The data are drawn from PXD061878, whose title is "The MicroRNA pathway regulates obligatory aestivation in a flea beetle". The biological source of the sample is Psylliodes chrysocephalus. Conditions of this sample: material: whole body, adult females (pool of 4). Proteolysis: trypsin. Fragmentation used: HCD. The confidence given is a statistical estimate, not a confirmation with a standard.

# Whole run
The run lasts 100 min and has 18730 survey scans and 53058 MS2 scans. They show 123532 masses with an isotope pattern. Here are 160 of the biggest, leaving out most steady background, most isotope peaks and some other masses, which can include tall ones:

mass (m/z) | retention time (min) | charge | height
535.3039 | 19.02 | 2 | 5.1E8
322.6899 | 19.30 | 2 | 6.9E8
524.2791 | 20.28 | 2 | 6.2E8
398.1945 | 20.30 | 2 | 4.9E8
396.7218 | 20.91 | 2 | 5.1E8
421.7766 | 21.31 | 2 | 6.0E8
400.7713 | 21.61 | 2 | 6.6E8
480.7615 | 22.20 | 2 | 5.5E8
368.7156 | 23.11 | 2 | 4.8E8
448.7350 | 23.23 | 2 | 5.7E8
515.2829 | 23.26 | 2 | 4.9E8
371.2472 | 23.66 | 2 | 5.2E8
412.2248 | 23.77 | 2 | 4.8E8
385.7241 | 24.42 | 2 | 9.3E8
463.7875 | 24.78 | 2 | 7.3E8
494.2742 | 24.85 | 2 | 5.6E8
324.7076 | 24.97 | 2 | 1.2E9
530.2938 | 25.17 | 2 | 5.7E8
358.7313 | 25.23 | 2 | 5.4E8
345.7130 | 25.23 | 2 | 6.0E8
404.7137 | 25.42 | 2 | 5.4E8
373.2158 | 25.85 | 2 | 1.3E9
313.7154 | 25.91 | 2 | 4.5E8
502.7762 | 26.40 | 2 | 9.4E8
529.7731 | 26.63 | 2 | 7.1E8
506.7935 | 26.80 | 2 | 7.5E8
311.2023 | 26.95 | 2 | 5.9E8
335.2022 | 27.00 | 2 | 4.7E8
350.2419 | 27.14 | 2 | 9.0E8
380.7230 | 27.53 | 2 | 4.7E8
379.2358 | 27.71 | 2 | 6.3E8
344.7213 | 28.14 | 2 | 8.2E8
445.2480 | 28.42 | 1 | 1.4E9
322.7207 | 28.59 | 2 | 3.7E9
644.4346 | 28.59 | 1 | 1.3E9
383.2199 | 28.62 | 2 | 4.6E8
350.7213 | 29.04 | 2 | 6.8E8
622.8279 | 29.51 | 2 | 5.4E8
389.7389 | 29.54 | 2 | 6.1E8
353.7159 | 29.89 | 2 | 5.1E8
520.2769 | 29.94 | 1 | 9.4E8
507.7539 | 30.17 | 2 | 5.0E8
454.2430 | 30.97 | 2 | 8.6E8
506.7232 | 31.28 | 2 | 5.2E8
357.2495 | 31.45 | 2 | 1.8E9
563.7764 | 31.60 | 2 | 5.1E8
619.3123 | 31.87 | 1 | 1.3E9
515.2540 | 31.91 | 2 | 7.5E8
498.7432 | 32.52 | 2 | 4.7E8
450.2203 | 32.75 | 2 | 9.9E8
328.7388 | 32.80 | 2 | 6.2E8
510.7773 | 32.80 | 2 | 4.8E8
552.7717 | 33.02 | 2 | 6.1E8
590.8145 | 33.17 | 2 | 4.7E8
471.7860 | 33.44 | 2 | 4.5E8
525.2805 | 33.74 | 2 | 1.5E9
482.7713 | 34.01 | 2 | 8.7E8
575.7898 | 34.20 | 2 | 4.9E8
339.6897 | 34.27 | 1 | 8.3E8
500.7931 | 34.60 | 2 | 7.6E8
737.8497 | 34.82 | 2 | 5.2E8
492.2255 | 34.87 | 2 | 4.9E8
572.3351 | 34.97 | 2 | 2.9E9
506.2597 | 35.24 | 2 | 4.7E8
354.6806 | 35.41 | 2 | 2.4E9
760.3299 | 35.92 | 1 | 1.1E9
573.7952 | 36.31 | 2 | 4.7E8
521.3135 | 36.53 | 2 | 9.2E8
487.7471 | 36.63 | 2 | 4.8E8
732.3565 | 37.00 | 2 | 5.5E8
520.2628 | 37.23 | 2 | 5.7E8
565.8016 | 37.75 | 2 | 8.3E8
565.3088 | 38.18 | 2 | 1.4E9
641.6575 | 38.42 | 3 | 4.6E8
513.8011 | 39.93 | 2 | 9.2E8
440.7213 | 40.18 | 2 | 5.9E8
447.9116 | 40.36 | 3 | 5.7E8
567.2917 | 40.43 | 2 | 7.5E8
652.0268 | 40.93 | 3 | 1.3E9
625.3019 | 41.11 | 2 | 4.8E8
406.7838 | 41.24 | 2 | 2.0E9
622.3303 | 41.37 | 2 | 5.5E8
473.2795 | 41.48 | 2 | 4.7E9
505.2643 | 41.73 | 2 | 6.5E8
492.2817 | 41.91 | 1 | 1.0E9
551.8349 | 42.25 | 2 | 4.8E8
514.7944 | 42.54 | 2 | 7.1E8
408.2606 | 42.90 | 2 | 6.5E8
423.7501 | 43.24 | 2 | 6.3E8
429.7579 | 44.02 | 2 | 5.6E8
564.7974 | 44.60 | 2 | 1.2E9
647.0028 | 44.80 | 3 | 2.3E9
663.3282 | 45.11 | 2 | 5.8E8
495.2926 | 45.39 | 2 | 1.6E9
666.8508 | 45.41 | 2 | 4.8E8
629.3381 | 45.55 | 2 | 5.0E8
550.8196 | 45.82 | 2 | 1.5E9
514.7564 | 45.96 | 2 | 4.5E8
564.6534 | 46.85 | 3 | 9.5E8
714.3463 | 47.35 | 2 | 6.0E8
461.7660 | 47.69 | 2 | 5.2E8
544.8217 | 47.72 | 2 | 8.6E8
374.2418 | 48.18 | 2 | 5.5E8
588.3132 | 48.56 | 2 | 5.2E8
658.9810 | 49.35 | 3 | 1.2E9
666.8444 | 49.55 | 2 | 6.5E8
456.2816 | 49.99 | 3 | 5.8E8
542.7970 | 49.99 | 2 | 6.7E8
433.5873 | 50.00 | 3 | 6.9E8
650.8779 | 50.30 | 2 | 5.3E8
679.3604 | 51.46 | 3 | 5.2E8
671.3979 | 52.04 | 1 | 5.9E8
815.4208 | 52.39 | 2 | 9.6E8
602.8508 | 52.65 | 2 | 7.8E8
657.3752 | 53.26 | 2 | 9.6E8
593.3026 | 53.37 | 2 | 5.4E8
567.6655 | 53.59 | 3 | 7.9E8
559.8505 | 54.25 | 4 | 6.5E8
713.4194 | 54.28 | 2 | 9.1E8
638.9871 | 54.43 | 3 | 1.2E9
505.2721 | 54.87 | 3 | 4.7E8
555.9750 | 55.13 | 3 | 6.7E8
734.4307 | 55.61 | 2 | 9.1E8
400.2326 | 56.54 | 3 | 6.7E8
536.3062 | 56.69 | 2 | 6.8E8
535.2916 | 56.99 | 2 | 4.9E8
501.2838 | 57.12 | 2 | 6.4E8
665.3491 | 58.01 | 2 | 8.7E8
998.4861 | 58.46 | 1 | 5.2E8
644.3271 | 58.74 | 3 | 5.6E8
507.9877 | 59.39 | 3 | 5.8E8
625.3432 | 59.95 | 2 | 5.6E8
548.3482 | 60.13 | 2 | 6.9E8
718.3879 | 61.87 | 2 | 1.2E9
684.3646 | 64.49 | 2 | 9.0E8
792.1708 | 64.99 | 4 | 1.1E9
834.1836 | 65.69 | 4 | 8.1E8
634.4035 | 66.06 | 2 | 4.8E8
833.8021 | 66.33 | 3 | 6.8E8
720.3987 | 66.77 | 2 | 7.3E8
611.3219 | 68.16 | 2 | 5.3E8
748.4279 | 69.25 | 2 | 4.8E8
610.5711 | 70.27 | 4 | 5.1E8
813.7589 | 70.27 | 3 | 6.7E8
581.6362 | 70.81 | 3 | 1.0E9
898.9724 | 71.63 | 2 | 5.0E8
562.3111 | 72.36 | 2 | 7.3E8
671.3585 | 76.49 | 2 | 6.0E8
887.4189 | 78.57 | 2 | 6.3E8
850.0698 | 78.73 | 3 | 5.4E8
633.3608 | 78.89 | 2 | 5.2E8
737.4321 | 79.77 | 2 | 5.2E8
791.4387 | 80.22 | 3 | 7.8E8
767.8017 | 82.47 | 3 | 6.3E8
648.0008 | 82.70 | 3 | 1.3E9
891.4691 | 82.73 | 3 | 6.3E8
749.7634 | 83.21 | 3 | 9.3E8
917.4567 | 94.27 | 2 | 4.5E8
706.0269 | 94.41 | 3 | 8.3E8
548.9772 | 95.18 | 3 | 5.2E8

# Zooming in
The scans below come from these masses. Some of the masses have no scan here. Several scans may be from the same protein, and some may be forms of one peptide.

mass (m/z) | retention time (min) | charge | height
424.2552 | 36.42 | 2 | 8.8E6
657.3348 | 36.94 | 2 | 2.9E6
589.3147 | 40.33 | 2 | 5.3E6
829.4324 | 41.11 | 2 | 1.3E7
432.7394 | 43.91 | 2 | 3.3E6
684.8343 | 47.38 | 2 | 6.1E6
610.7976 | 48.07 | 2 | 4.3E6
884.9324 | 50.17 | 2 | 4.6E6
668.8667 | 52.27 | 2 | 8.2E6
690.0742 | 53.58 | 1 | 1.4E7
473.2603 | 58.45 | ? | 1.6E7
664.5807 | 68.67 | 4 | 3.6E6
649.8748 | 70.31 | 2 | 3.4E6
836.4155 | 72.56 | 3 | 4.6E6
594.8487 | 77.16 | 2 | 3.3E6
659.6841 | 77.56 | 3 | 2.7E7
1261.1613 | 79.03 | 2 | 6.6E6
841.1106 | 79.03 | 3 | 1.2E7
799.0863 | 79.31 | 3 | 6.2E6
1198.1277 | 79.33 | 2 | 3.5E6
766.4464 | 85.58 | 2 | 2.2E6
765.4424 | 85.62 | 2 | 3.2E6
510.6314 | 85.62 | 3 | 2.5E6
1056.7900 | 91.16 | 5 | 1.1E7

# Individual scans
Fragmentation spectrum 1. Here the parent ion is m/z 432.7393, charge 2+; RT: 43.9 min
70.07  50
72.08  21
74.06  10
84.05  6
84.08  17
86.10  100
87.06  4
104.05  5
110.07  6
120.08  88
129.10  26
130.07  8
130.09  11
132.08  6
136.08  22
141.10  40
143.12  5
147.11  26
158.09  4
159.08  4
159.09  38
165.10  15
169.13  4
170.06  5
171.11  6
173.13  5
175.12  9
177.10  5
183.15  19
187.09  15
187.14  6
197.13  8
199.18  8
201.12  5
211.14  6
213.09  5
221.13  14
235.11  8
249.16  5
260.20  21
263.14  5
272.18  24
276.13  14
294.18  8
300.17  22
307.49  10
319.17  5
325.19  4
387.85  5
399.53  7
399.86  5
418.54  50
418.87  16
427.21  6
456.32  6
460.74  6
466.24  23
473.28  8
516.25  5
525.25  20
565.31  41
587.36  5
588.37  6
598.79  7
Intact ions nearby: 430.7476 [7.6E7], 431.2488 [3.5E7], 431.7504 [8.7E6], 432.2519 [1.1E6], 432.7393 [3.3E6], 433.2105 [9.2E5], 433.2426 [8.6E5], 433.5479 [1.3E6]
Possible sequences:
1. LWVFSGR	very likely
From: DNA primase (PSYICH_LOCUS4648, A0A9P0CPU8)
Interpreted peaks:
72.08  immonium V
86.10  immonium L/I
120.08  immonium F
158.09  y1-NH3
159.09  immonium W
175.12  y1
272.18  a2
300.17  b2
319.17  y3
466.24  y4
565.31  y5

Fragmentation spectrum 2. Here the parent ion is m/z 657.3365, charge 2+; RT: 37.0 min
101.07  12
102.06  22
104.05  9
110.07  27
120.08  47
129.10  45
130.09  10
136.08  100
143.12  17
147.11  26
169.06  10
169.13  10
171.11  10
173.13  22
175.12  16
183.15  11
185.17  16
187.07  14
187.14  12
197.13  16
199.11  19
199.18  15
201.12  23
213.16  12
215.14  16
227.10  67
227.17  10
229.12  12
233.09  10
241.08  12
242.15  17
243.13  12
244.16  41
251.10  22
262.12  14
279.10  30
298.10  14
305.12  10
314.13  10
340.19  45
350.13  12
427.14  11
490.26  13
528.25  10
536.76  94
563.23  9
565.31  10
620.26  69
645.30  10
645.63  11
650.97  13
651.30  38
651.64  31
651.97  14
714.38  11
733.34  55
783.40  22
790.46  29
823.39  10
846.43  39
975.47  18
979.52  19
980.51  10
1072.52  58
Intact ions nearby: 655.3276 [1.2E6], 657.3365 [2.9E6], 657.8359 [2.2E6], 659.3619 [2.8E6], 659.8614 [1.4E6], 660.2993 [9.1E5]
Possible sequences:
1. GALPEIIGNNC[Carbamidomethyl]R	near certain
From: Uncharacterized protein (PSYICH_LOCUS11131, A0A9P0CZB8)
Interpreted peaks:
101.07  a2
102.06  immonium E
175.12  y1
242.15  b3
340.19  int. LPE
528.25  y9-NH3²⁺
536.76  y9²⁺
563.23  y4
620.26  y5
733.34  y6
846.43  y7
975.47  y8
979.52  b10
1072.52  y9

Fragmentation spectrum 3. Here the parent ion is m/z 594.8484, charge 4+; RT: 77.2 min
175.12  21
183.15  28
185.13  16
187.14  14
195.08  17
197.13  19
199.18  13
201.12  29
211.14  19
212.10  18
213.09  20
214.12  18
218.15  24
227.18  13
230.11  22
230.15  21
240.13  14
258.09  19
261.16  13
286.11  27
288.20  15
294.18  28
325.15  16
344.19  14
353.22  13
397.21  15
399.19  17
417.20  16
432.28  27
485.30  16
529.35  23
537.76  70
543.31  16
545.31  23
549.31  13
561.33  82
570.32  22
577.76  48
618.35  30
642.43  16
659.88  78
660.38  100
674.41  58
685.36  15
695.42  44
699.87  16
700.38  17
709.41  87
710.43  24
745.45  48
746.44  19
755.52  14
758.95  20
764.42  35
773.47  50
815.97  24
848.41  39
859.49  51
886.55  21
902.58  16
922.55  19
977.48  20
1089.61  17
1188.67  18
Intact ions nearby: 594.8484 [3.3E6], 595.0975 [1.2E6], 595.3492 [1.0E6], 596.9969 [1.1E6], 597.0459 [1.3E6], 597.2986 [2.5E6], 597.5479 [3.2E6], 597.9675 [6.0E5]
Possible sequences: unknown

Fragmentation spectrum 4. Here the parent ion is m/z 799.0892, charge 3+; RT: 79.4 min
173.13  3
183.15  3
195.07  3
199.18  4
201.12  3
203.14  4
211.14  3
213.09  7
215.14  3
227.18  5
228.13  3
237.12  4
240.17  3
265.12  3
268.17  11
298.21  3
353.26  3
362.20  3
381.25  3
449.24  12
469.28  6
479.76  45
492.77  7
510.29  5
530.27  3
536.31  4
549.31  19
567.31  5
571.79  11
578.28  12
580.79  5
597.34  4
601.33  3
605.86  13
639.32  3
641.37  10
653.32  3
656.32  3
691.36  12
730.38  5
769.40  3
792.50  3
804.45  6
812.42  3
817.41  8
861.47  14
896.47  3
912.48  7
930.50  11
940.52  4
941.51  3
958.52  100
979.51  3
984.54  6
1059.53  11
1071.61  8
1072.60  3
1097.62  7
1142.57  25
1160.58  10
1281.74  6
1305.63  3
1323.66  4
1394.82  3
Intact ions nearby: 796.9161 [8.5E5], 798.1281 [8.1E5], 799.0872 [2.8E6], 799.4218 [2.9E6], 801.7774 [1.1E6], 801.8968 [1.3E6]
Possible sequences:
1. YPIINESIETYLPGLIESSQK via the M+1 peak	near certain
From: Uncharacterized protein (PSYICH_LOCUS15625, A0A9P0DFN3)
Interpreted peaks:
173.13  int. SI-CO
183.15  int. PI-CO
199.18  int. II-CO
201.12  int. SI
211.14  int. PI
227.18  int. II
228.13  int. IN
237.12  int. TY-CO
265.12  int. TY
268.17  int. LPG
362.20  y3
381.25  int. LPGL
449.24  y4
469.28  b4-H2O
479.76  y9²⁺
510.29  int. PGLIE
536.31  y10²⁺
567.31  int. PIINE
578.28  y5
601.33  b5
691.36  y6
730.38  b6
804.45  y7
817.41  b7
861.47  y8
912.48  b8-H2O
930.50  b8
940.52  y9-H2O
958.52  y9
1059.53  b9
1071.61  y10
1142.57  b10-H2O
1160.58  b10
1305.63  b11-H2O
1323.66  b11

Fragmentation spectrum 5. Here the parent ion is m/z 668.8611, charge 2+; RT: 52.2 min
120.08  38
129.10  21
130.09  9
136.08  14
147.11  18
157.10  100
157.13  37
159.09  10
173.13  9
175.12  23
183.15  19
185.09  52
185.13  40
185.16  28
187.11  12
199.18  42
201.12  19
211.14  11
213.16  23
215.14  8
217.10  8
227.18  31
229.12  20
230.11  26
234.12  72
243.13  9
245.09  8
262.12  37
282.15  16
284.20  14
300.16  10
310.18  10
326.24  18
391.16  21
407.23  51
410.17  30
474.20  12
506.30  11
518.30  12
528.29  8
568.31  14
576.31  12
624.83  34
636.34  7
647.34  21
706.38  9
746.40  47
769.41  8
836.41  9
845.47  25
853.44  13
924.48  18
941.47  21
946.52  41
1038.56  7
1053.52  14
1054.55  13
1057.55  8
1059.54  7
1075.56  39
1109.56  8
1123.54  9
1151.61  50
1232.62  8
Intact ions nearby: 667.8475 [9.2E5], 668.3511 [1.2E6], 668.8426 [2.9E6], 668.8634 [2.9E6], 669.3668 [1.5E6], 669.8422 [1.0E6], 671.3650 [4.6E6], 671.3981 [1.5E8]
Possible sequences:
1. AIVEAFAEVPYK	near certain
From: Glucuronosyltransferase (PSYICH_LOCUS13319, A0A9P0GKN7)
Interpreted peaks:
120.08  immonium F
129.10  y1-H2O
130.09  y1-NH3
136.08  immonium Y
147.11  y1
157.13  a2
185.13  b2
282.15  int. VEA-H2O
284.20  b3
300.16  int. VEA
310.18  y2
407.23  y3
506.30  y4
624.83  y11-NH3²⁺
706.38  y6
836.41  y7-NH3
853.44  y7
924.48  y8
1053.52  y9

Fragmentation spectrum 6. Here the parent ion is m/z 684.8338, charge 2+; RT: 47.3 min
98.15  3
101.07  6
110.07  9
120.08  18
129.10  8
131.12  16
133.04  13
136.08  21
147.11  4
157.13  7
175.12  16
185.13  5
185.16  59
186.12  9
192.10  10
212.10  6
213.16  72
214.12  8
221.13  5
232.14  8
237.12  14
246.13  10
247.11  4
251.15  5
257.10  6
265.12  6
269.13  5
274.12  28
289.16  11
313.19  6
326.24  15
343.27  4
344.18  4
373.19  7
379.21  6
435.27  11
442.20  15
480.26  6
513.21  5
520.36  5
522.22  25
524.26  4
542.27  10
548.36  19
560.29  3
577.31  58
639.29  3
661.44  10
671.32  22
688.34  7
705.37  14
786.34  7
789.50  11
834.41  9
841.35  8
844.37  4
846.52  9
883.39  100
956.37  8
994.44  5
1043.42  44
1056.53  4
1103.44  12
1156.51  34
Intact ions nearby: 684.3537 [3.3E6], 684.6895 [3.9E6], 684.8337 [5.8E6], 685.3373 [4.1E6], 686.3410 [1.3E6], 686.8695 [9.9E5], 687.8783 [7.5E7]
Possible sequences:
1. LVIC[Carbamidomethyl]PDEGFYR	near certain
From: E2 NEDD8-conjugating enzyme (PSYICH_LOCUS580, A0A9P0G305)
Interpreted peaks:
120.08  immonium F
133.04  immonium C(cam)
136.08  immonium Y
175.12  y1
185.16  a2
213.16  b2
246.13  int. IC[Carbamidomethyl]-CO
274.12  int. IC[Carbamidomethyl]
326.24  b3
373.19  int. VIC[Carbamidomethyl]
442.20  y7²⁺
513.21  y8-H2O²⁺
522.22  y8²⁺
524.26  y4-H2O
542.27  y4
671.32  y5
786.34  y6
883.39  y7
1043.42  y8
1156.51  y9

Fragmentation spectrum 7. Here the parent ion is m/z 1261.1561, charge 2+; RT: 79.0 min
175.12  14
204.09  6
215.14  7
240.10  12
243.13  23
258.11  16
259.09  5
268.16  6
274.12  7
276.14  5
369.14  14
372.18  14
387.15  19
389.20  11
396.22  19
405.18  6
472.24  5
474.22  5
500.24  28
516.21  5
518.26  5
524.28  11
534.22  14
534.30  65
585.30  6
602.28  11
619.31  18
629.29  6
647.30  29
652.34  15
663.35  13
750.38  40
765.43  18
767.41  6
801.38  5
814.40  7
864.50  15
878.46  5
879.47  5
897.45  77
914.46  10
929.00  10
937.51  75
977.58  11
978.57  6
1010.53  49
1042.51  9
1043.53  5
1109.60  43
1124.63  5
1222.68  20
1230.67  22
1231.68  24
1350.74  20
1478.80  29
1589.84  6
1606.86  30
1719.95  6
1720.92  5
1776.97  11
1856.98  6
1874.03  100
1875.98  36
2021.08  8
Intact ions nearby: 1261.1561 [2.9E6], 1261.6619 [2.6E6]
Possible sequences:
1. IEEQFPGLQQQIVIFSEPYVR via the M+1 peak	near certain
From: Uncharacterized protein (PSYICH_LOCUS15625, A0A9P0DFN3)
Interpreted peaks:
175.12  y1
215.14  a2
240.10  int. EQ-H2O
243.13  b2
258.11  int. EQ
259.09  int. EE
268.16  int. PGL
276.14  int. QF
369.14  int. EEQ-H2O
372.18  b3
387.15  int. EEQ
396.22  int. PGLQ
405.18  int. EQF
472.24  a4
500.24  b4
524.28  int. PGLQQ
534.22  int. EEQF
534.30  y4
619.31  a5
629.29  b5-H2O
647.30  b5
652.34  int. PGLQQQ
663.35  y5
750.38  y6
801.38  b7
897.45  y7
914.46  b8
929.00  y16-NH3²⁺
937.51  y16²⁺
1010.53  y8
1042.51  b9
1109.60  y9
1222.68  y10
1350.74  y11
1478.80  y12
1589.84  y13-NH3
1606.86  y13
1719.95  y14
1776.97  y15
1856.98  y16-NH3
1874.03  y16
2021.08  y17

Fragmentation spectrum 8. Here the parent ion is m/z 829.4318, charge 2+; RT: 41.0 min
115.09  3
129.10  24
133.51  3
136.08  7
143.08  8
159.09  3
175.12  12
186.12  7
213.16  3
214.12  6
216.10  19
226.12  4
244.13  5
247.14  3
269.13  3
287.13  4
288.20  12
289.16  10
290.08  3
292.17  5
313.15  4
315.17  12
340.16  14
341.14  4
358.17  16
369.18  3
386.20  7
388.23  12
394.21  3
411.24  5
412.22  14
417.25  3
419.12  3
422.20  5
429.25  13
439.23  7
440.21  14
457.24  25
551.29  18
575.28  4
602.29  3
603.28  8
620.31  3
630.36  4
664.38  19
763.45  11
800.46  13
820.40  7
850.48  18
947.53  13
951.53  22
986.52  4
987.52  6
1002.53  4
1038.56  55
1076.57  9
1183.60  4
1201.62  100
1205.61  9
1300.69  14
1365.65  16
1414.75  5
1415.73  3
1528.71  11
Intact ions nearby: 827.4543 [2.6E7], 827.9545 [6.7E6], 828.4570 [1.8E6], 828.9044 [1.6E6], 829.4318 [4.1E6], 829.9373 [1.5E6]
Possible sequences:
1. AATNVYSTSVLYVNR	near certain
From: Uncharacterized protein (PSYICH_LOCUS15625, A0A9P0DFN3)
Interpreted peaks:
115.09  a2
136.08  immonium Y
143.08  b2
175.12  y1
186.12  int. NV-CO
213.16  int. VL
214.12  int. NV
216.10  int. TN
226.12  b3-H2O
244.13  b3
287.13  int. ATN
289.16  y2
315.17  int. TNV
340.16  b4-H2O
358.17  b4
386.20  int. ATNV
388.23  y3
429.25  a5
439.23  b5-H2O
440.21  b5-NH3
457.24  b5
551.29  y4
602.29  b6-H2O
603.28  b6-NH3
620.31  b6
664.38  y5
763.45  y6
850.48  y7
951.53  y8
1038.56  y9
1183.60  y10-H2O
1201.62  y10
1300.69  y11

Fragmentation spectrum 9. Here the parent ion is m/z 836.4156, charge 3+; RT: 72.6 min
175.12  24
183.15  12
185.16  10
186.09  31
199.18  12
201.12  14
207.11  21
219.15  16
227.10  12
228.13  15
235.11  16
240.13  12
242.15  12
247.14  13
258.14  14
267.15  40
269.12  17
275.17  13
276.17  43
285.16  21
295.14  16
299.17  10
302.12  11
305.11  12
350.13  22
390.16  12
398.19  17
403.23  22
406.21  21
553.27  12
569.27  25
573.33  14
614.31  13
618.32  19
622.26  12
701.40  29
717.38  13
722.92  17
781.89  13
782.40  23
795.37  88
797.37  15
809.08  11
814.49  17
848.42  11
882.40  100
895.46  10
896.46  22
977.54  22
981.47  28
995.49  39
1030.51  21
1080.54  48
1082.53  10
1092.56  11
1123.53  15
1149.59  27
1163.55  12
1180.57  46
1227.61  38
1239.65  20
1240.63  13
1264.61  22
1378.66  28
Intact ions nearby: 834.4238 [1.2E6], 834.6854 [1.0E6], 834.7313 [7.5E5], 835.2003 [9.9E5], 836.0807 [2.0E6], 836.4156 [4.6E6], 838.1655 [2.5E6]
Possible sequences:
1. SFDFLKNEVFVGQLSPEYMQK via the M+1 peak	near certain
From: Uncharacterized protein (PSYICH_LOCUS15625, A0A9P0DFN3)
Interpreted peaks:
186.09  int. GQ
201.12  int. LS
207.11  a2
219.15  int. VF-CO
227.10  int. PE
235.11  b2
242.15  int. QL
247.14  int. VF
258.14  y2-NH3
275.17  y2
285.16  int. VGQ
299.17  int. GQL
350.13  b3
390.16  int. PEY
398.19  y6²⁺
406.21  y3
553.27  y9-H2O²⁺
569.27  y4
614.31  b10²⁺
795.37  y6
882.40  y7
896.46  b16-NH3²⁺
981.47  b8
995.49  y8
1080.54  b9
1163.55  y10-NH3
1180.57  y10
1227.61  b10

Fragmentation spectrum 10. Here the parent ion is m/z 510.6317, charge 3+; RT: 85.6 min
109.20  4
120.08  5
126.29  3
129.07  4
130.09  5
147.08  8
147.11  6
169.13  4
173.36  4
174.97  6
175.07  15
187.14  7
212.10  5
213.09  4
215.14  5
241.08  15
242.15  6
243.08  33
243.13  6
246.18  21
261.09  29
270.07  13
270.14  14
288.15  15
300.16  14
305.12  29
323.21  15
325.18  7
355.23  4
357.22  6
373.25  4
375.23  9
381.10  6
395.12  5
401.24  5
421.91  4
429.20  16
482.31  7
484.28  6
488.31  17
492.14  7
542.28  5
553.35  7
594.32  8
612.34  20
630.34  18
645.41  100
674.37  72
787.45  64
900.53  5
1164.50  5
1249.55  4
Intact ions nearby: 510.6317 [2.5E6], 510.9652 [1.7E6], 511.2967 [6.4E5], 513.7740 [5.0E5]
Possible sequences:
1. SSLLQTILGELEVK	near certain
From: Uncharacterized protein (PSYICH_LOCUS5881, A0A9P0CSC0)
Interpreted peaks:
130.09  y1-NH3
147.08  a2
147.11  y1
175.07  b2
187.14  int. TI-CO
215.14  int. TI
242.15  int. LQ
243.13  int. EL
246.18  y2
270.14  b3-H2O
288.15  b3
300.16  int. LGE
355.23  int. LLQ
357.22  y3-H2O
375.23  y3
401.24  b4
429.20  int. GELE
488.31  y4
612.34  b6-H2O
630.34  b6
674.37  y6
787.45  y7
900.53  y8

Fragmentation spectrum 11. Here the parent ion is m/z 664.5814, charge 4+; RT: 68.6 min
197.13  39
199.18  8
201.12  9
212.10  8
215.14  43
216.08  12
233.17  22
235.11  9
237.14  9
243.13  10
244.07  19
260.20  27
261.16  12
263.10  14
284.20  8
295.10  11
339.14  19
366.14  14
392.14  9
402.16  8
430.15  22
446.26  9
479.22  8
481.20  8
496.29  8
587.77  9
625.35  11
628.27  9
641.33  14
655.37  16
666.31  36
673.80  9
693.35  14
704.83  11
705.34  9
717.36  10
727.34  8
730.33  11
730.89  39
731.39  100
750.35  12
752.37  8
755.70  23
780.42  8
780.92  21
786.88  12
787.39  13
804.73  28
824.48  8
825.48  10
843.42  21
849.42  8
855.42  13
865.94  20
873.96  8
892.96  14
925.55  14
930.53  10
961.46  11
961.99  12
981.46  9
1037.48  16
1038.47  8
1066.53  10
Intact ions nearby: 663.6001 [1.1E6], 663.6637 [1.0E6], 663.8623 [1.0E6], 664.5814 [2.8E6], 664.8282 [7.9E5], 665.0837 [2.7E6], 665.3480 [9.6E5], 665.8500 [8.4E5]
Possible sequences: no reliable match

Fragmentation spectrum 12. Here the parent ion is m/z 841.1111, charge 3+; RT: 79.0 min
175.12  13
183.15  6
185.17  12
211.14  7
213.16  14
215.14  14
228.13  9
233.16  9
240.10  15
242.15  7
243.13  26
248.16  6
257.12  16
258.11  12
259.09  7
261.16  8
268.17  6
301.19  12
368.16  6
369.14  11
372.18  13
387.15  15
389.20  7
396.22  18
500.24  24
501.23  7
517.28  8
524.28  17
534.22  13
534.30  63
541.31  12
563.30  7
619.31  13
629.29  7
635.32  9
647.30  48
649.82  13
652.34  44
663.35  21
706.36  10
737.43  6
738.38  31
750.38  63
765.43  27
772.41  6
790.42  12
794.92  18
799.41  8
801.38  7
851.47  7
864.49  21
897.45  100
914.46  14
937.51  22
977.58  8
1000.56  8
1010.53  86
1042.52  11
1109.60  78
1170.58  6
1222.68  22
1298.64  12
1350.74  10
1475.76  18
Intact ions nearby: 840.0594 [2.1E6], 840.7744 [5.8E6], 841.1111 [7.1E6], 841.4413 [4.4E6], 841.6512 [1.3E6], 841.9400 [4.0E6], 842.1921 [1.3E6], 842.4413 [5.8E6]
Possible sequences:
1. IEEQFPGLQQQIVIFSEPYVR via the M+1 peak	near certain
From: Uncharacterized protein (PSYICH_LOCUS15625, A0A9P0DFN3)
Interpreted peaks:
175.12  y1
185.17  int. IV-CO
213.16  int. IV
215.14  a2
233.16  int. IF-CO
240.10  int. EQ-H2O
242.15  int. LQ
243.13  b2
257.12  int. QQ
258.11  int. EQ
259.09  int. EE
261.16  int. IF
268.17  int. PGL
369.14  int. EEQ-H2O
372.18  b3
387.15  int. EEQ
396.22  int. PGLQ
500.24  b4
517.28  y4-NH3
524.28  int. PGLQQ
534.22  int. EEQF
534.30  y4
619.31  a5
629.29  b5-H2O
647.30  b5
652.34  int. PGLQQQ
663.35  y5
750.38  y6
794.92  y13-H2O²⁺
801.38  b7
851.47  y14-H2O²⁺
897.45  y7
914.46  b8
937.51  y16²⁺
1010.53  y8
1042.52  b9
1109.60  y9
1170.58  b10
1222.68  y10
1298.64  b11
1350.74  y11

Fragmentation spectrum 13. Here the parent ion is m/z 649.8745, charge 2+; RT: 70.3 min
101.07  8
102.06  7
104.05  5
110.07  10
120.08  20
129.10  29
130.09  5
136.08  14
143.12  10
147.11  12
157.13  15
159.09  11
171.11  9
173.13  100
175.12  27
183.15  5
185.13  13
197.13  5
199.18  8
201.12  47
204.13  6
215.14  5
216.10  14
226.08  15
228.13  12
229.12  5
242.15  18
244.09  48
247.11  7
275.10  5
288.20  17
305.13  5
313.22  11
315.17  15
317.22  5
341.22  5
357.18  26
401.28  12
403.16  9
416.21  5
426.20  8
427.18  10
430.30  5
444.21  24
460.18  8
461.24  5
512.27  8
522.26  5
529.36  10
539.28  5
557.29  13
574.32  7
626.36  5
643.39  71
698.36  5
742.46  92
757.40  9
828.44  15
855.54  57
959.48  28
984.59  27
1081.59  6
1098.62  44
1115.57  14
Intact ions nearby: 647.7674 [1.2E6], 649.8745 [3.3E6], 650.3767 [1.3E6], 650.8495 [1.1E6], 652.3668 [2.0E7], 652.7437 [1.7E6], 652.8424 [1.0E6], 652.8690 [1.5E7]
Possible sequences:
1. SLNELVNQLLR	near certain
From: Ribosome biogenesis protein WDR12 homolog (PSYICH_LOCUS13946, A0A9P0GFA0)
Interpreted peaks:
101.07  immonium Q
102.06  immonium E
173.13  a2
175.12  y1
201.12  b2
216.10  int. NE-CO
226.08  int. NE-H2O
228.13  int. LN
242.15  int. QL
244.09  int. NE
288.20  y2
315.17  b3
357.18  int. LNE
401.28  y3
426.20  b4-H2O
427.18  b4-NH3
444.21  b4
539.28  b5-H2O
557.29  b5
626.36  y5-NH3
643.39  y5
742.46  y6
855.54  y7
984.59  y8
1081.59  y9-NH3
1098.62  y9

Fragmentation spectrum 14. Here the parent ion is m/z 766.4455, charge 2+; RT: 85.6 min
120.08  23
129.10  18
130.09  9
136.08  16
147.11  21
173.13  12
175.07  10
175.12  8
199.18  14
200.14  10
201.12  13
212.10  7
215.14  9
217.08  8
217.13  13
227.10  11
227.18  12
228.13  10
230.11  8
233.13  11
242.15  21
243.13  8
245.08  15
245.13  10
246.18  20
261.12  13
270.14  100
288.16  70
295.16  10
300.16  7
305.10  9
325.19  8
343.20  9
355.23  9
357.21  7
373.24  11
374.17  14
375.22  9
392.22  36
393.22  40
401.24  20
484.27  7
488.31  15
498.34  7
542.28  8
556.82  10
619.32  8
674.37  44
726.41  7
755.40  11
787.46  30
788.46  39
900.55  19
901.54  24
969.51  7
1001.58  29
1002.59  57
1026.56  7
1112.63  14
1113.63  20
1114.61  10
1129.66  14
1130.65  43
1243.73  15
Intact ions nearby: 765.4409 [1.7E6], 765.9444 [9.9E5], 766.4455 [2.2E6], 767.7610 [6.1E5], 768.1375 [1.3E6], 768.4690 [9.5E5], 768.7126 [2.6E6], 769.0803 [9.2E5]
Possible sequences:
1. SSLLQTILGELEVK via the M+2 peak	very likely
From: Uncharacterized protein (PSYICH_LOCUS5881, A0A9P0CSC0)
Interpreted peaks:
129.10  y1-H2O
130.09  y1-NH3
147.11  y1
175.07  b2
246.18  y2
270.14  b3-H2O
288.16  b3
300.16  int. LGE
325.19  int. LQT-H2O
343.20  int. LQT
355.23  int. LLQ
357.21  y3-H2O
373.24  a4
375.22  y3
401.24  b4
488.31  y4
556.82  y10-NH3²⁺
674.37  y6
726.41  b7-NH3
787.46  y7
788.46  y7+i
900.55  y8
901.54  y8+i
1001.58  y9
1002.59  y9+i
1112.63  y10-NH3
1113.63  y10-NH3+i
1129.66  y10

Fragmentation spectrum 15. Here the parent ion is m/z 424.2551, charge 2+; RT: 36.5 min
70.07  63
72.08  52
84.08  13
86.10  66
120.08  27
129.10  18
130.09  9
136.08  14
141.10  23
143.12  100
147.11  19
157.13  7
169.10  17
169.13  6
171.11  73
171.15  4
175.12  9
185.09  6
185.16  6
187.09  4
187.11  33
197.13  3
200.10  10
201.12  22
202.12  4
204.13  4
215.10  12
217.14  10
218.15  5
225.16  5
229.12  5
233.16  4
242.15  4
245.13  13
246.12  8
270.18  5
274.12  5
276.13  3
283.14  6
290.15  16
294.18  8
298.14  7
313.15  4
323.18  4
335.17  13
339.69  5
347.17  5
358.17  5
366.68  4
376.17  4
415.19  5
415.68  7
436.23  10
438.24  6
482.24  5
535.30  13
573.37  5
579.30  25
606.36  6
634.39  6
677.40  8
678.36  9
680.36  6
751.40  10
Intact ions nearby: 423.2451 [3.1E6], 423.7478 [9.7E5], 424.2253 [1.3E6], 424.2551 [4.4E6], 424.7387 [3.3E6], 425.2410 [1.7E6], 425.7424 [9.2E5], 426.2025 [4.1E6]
Possible sequences:
1. GLAGFALAK	very likely
From: Small ribosomal subunit protein uS5m (PSYICH_LOCUS11349, A0A9P0D5F2)
Interpreted peaks:
84.08  immonium K-NH3
86.10  immonium L/I
120.08  immonium F
129.10  y1-H2O
130.09  y1-NH3
143.12  a2
147.11  y1
171.11  b2
201.12  y2-NH3
218.15  y2
242.15  b3
276.13  int. AGF
347.17  int. AGFA
606.36  y6
677.40  y7

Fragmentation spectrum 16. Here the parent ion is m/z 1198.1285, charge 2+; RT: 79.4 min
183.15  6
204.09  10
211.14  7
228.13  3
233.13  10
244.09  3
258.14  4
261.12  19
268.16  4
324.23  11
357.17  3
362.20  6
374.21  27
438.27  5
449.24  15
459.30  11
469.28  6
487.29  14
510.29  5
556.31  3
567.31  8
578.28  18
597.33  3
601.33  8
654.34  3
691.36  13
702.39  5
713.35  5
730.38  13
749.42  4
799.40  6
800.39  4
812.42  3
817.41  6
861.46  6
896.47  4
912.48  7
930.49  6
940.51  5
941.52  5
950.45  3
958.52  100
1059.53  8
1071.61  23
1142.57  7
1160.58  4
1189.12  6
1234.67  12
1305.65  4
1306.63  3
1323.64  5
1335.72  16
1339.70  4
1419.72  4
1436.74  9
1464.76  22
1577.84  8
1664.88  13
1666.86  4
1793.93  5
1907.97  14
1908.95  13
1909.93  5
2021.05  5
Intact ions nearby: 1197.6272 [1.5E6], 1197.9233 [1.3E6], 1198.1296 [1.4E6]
Possible sequences:
1. YPIINESIETYLPGLIESSQK via the M+1 peak	near certain
From: Uncharacterized protein (PSYICH_LOCUS15625, A0A9P0DFN3)
Interpreted peaks:
183.15  int. PI-CO
211.14  int. PI
228.13  int. IN
233.13  a2
244.09  int. NE
258.14  y2-NH3
261.12  b2
268.16  int. LPG
324.23  int. PII
357.17  int. INE
362.20  y3
374.21  b3
438.27  int. PIIN
449.24  y4
459.30  a4
469.28  b4-H2O
487.29  b4
510.29  int. PGLIE
567.31  int. PIINE
578.28  y5
597.33  int. PGLIES
601.33  b5
654.34  int. PIINES
691.36  y6
713.35  b6-NH3
730.38  b6
799.40  b7-H2O
800.39  b7-NH3
817.41  b7
861.46  y8
912.48  b8-H2O
930.49  b8
940.51  y9-H2O
941.52  y9-H2O+i
958.52  y9
1059.53  b9
1071.61  y10
1142.57  b10-H2O
1160.58  b10
1189.12  precursor-NH3²⁺
1234.67  y11
1305.65  b11-H2O
1306.63  b11-NH3
1323.64  b11
1335.72  y12
1419.72  b12-NH3
1436.74  b12
1464.76  y13
1577.84  y14
1664.88  y15
1793.93  y16
1907.97  y17
2021.05  y18

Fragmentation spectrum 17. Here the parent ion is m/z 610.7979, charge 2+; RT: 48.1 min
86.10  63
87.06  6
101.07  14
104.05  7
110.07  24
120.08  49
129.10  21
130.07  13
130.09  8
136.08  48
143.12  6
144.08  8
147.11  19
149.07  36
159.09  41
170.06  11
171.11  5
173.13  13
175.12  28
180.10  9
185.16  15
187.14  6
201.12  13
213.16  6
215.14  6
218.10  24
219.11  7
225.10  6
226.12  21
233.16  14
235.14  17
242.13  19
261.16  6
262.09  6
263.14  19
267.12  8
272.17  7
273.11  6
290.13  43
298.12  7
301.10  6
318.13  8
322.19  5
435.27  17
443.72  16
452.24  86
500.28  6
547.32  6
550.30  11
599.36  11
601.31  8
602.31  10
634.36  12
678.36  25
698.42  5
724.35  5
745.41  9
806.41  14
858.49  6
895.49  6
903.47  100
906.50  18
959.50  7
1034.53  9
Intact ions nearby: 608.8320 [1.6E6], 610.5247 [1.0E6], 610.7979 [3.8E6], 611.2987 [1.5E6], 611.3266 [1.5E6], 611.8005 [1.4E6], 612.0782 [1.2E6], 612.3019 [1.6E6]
Possible sequences:
1. WMPQQDIFR	near certain
From: Glucuronosyltransferase (PSYICH_LOCUS13319, A0A9P0GKN7)
Interpreted peaks:
86.10  immonium L/I
101.07  immonium Q
104.05  immonium M
120.08  immonium F
159.09  immonium W
175.12  y1
226.12  int. PQ
233.16  int. IF-CO
261.16  int. IF
290.13  a2
318.13  b2
322.19  y2
435.27  y3
443.72  y7-NH3²⁺
452.24  y7²⁺
550.30  y4
678.36  y5
806.41  y6
903.47  y7

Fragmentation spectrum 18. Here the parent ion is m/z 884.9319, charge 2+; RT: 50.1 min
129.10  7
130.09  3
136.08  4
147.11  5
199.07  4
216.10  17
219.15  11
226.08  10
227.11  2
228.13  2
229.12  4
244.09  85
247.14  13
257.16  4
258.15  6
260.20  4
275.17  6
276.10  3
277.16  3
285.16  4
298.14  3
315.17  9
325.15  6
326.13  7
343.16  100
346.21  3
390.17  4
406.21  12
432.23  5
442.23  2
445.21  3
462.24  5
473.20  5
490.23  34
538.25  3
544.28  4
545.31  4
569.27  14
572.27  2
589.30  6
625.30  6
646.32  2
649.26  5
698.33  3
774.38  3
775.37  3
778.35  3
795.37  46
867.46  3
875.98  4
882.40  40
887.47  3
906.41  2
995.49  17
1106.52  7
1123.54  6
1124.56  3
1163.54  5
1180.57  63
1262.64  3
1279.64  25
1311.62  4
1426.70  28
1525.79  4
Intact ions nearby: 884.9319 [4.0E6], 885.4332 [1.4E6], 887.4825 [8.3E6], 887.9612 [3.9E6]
Possible sequences:
1. NEVFVGQLSPEYMQK	near certain
From: Uncharacterized protein (PSYICH_LOCUS15625, A0A9P0DFN3)
Interpreted peaks:
129.10  y1-H2O
130.09  y1-NH3
136.08  immonium Y
147.11  y1
216.10  a2
219.15  int. VF-CO
226.08  b2-H2O
227.11  int. PE
229.12  int. EV
244.09  b2
247.14  int. VF
257.16  y2-H2O
258.15  y2-NH3
275.17  y2
285.16  int. VGQ
315.17  a3
325.15  b3-H2O
326.13  b3-NH3
343.16  b3
346.21  int. VFV
390.17  int. PEY
406.21  y3
432.23  int. FVGQ
462.24  a4
490.23  b4
569.27  y4
572.27  b5-NH3
589.30  b5
646.32  b6
649.26  int. PEYMQ
774.38  b7
778.35  y6-NH3
795.37  y6
882.40  y7
887.47  b8
995.49  y8
1106.52  y9-NH3
1123.54  y9
1163.54  y10-NH3
1180.57  y10
1279.64  y11
1426.70  y12
1525.79  y13

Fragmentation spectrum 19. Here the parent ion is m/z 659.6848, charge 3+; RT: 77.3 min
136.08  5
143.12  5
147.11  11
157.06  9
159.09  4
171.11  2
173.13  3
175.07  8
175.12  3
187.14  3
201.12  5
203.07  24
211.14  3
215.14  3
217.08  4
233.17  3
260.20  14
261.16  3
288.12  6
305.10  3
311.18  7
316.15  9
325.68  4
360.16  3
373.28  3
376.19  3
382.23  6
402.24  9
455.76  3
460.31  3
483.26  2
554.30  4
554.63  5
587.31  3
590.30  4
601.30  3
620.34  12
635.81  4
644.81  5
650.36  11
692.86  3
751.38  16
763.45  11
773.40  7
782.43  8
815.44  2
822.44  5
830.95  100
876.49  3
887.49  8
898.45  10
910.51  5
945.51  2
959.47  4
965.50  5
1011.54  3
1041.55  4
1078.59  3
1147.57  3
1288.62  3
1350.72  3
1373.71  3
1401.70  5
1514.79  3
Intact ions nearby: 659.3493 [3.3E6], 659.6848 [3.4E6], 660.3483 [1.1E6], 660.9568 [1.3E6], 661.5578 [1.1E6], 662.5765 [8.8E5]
Possible sequences: not identified

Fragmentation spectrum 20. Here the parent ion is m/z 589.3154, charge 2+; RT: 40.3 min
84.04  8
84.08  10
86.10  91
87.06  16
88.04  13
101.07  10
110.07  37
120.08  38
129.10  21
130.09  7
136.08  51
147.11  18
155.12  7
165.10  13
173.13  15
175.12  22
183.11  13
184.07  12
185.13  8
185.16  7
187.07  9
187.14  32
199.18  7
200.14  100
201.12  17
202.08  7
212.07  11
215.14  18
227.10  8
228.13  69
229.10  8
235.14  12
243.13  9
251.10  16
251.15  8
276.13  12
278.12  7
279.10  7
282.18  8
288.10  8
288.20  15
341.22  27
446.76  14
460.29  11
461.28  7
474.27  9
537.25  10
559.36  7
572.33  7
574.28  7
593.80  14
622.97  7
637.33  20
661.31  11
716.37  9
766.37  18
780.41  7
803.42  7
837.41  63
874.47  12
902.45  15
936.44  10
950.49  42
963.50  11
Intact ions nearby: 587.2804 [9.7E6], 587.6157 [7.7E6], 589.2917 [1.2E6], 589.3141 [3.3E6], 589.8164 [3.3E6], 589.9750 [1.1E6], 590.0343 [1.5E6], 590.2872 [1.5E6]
Possible sequences:
1. NLIAEYGEIR	near certain
From: Small ribosomal subunit protein uS5m (PSYICH_LOCUS11349, A0A9P0D5F2)
Interpreted peaks:
84.04  immonium E-H2O
86.10  immonium L/I
87.06  a1
136.08  immonium Y
175.12  y1
185.13  int. IA
187.07  int. GE
200.14  a2
215.14  int. EI-CO
228.13  b2
243.13  int. EI
288.20  y2
341.22  b3
474.27  y4
637.33  y5
766.37  y6
837.41  y7
950.49  y8

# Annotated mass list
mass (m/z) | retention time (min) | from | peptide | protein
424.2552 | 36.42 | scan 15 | GLAGFALAK | Small ribosomal subunit protein uS5m (A0A9P0D5F2)
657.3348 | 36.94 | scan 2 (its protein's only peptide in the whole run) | GALPEIIGNNC[Carbamidomethyl]R | Uncharacterized protein (A0A9P0CZB8) (rests on one peptide)
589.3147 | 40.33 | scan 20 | NLIAEYGEIR | Small ribosomal subunit protein uS5m (A0A9P0D5F2)
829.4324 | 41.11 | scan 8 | AATNVYSTSVLYVNR | Uncharacterized protein (A0A9P0DFN3)
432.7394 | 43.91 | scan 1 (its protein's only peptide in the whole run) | LWVFSGR | DNA primase (A0A9P0CPU8) (rests on one peptide)
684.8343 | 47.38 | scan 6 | LVIC[Carbamidomethyl]PDEGFYR | E2 NEDD8-conjugating enzyme (A0A9P0G305)
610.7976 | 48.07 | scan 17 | WMPQQDIFR | Glucuronosyltransferase (A0A9P0GKN7)
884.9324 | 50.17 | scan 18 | NEVFVGQLSPEYMQK | Uncharacterized protein (A0A9P0DFN3)
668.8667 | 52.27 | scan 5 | AIVEAFAEVPYK | Glucuronosyltransferase (A0A9P0GKN7)
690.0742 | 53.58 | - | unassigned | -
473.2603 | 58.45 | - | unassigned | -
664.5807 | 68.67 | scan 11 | unassigned | -
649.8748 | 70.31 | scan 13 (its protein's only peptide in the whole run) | SLNELVNQLLR | Ribosome biogenesis protein WDR12 homolog (A0A9P0GFA0) (rests on one peptide)
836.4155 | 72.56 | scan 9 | SFDFLKNEVFVGQLSPEYMQK via the M+1 peak | Uncharacterized protein (A0A9P0DFN3)
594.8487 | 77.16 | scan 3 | unassigned | -
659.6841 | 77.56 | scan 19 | unassigned | -
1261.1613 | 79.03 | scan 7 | IEEQFPGLQQQIVIFSEPYVR via the M+1 peak | Uncharacterized protein (A0A9P0DFN3)
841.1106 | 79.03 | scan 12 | IEEQFPGLQQQIVIFSEPYVR via the M+1 peak | Uncharacterized protein (A0A9P0DFN3)
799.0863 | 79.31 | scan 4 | YPIINESIETYLPGLIESSQK via the M+1 peak | Uncharacterized protein (A0A9P0DFN3)
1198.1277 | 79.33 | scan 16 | YPIINESIETYLPGLIESSQK via the M+1 peak | Uncharacterized protein (A0A9P0DFN3)
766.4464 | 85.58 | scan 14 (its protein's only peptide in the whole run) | SSLLQTILGELEVK via the M+2 peak | Uncharacterized protein (A0A9P0CSC0) (rests on one peptide)
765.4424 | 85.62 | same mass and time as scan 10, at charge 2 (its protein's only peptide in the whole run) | SSLLQTILGELEVK | Uncharacterized protein (A0A9P0CSC0) (rests on one peptide)
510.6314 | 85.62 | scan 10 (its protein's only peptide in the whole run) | SSLLQTILGELEVK | Uncharacterized protein (A0A9P0CSC0) (rests on one peptide)
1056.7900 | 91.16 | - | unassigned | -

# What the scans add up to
- Scans 4, 7, 8, 9, 12, 16 and 18: 5 peptides of Uncharacterized protein (PSYICH_LOCUS15625, A0A9P0DFN3). These scans cover residues 88-108 and 132-188 of its 217 residues.
- Scans 5 and 17: 2 peptides of Glucuronosyltransferase (PSYICH_LOCUS13319, A0A9P0GKN7). These scans cover residues 312-323 and 344-352 of its 525 residues.
- Scans 15 and 20: 2 peptides of Small ribosomal subunit protein uS5m (PSYICH_LOCUS11349, A0A9P0D5F2). These scans cover residues 210-218 and 407-416 of its 443 residues.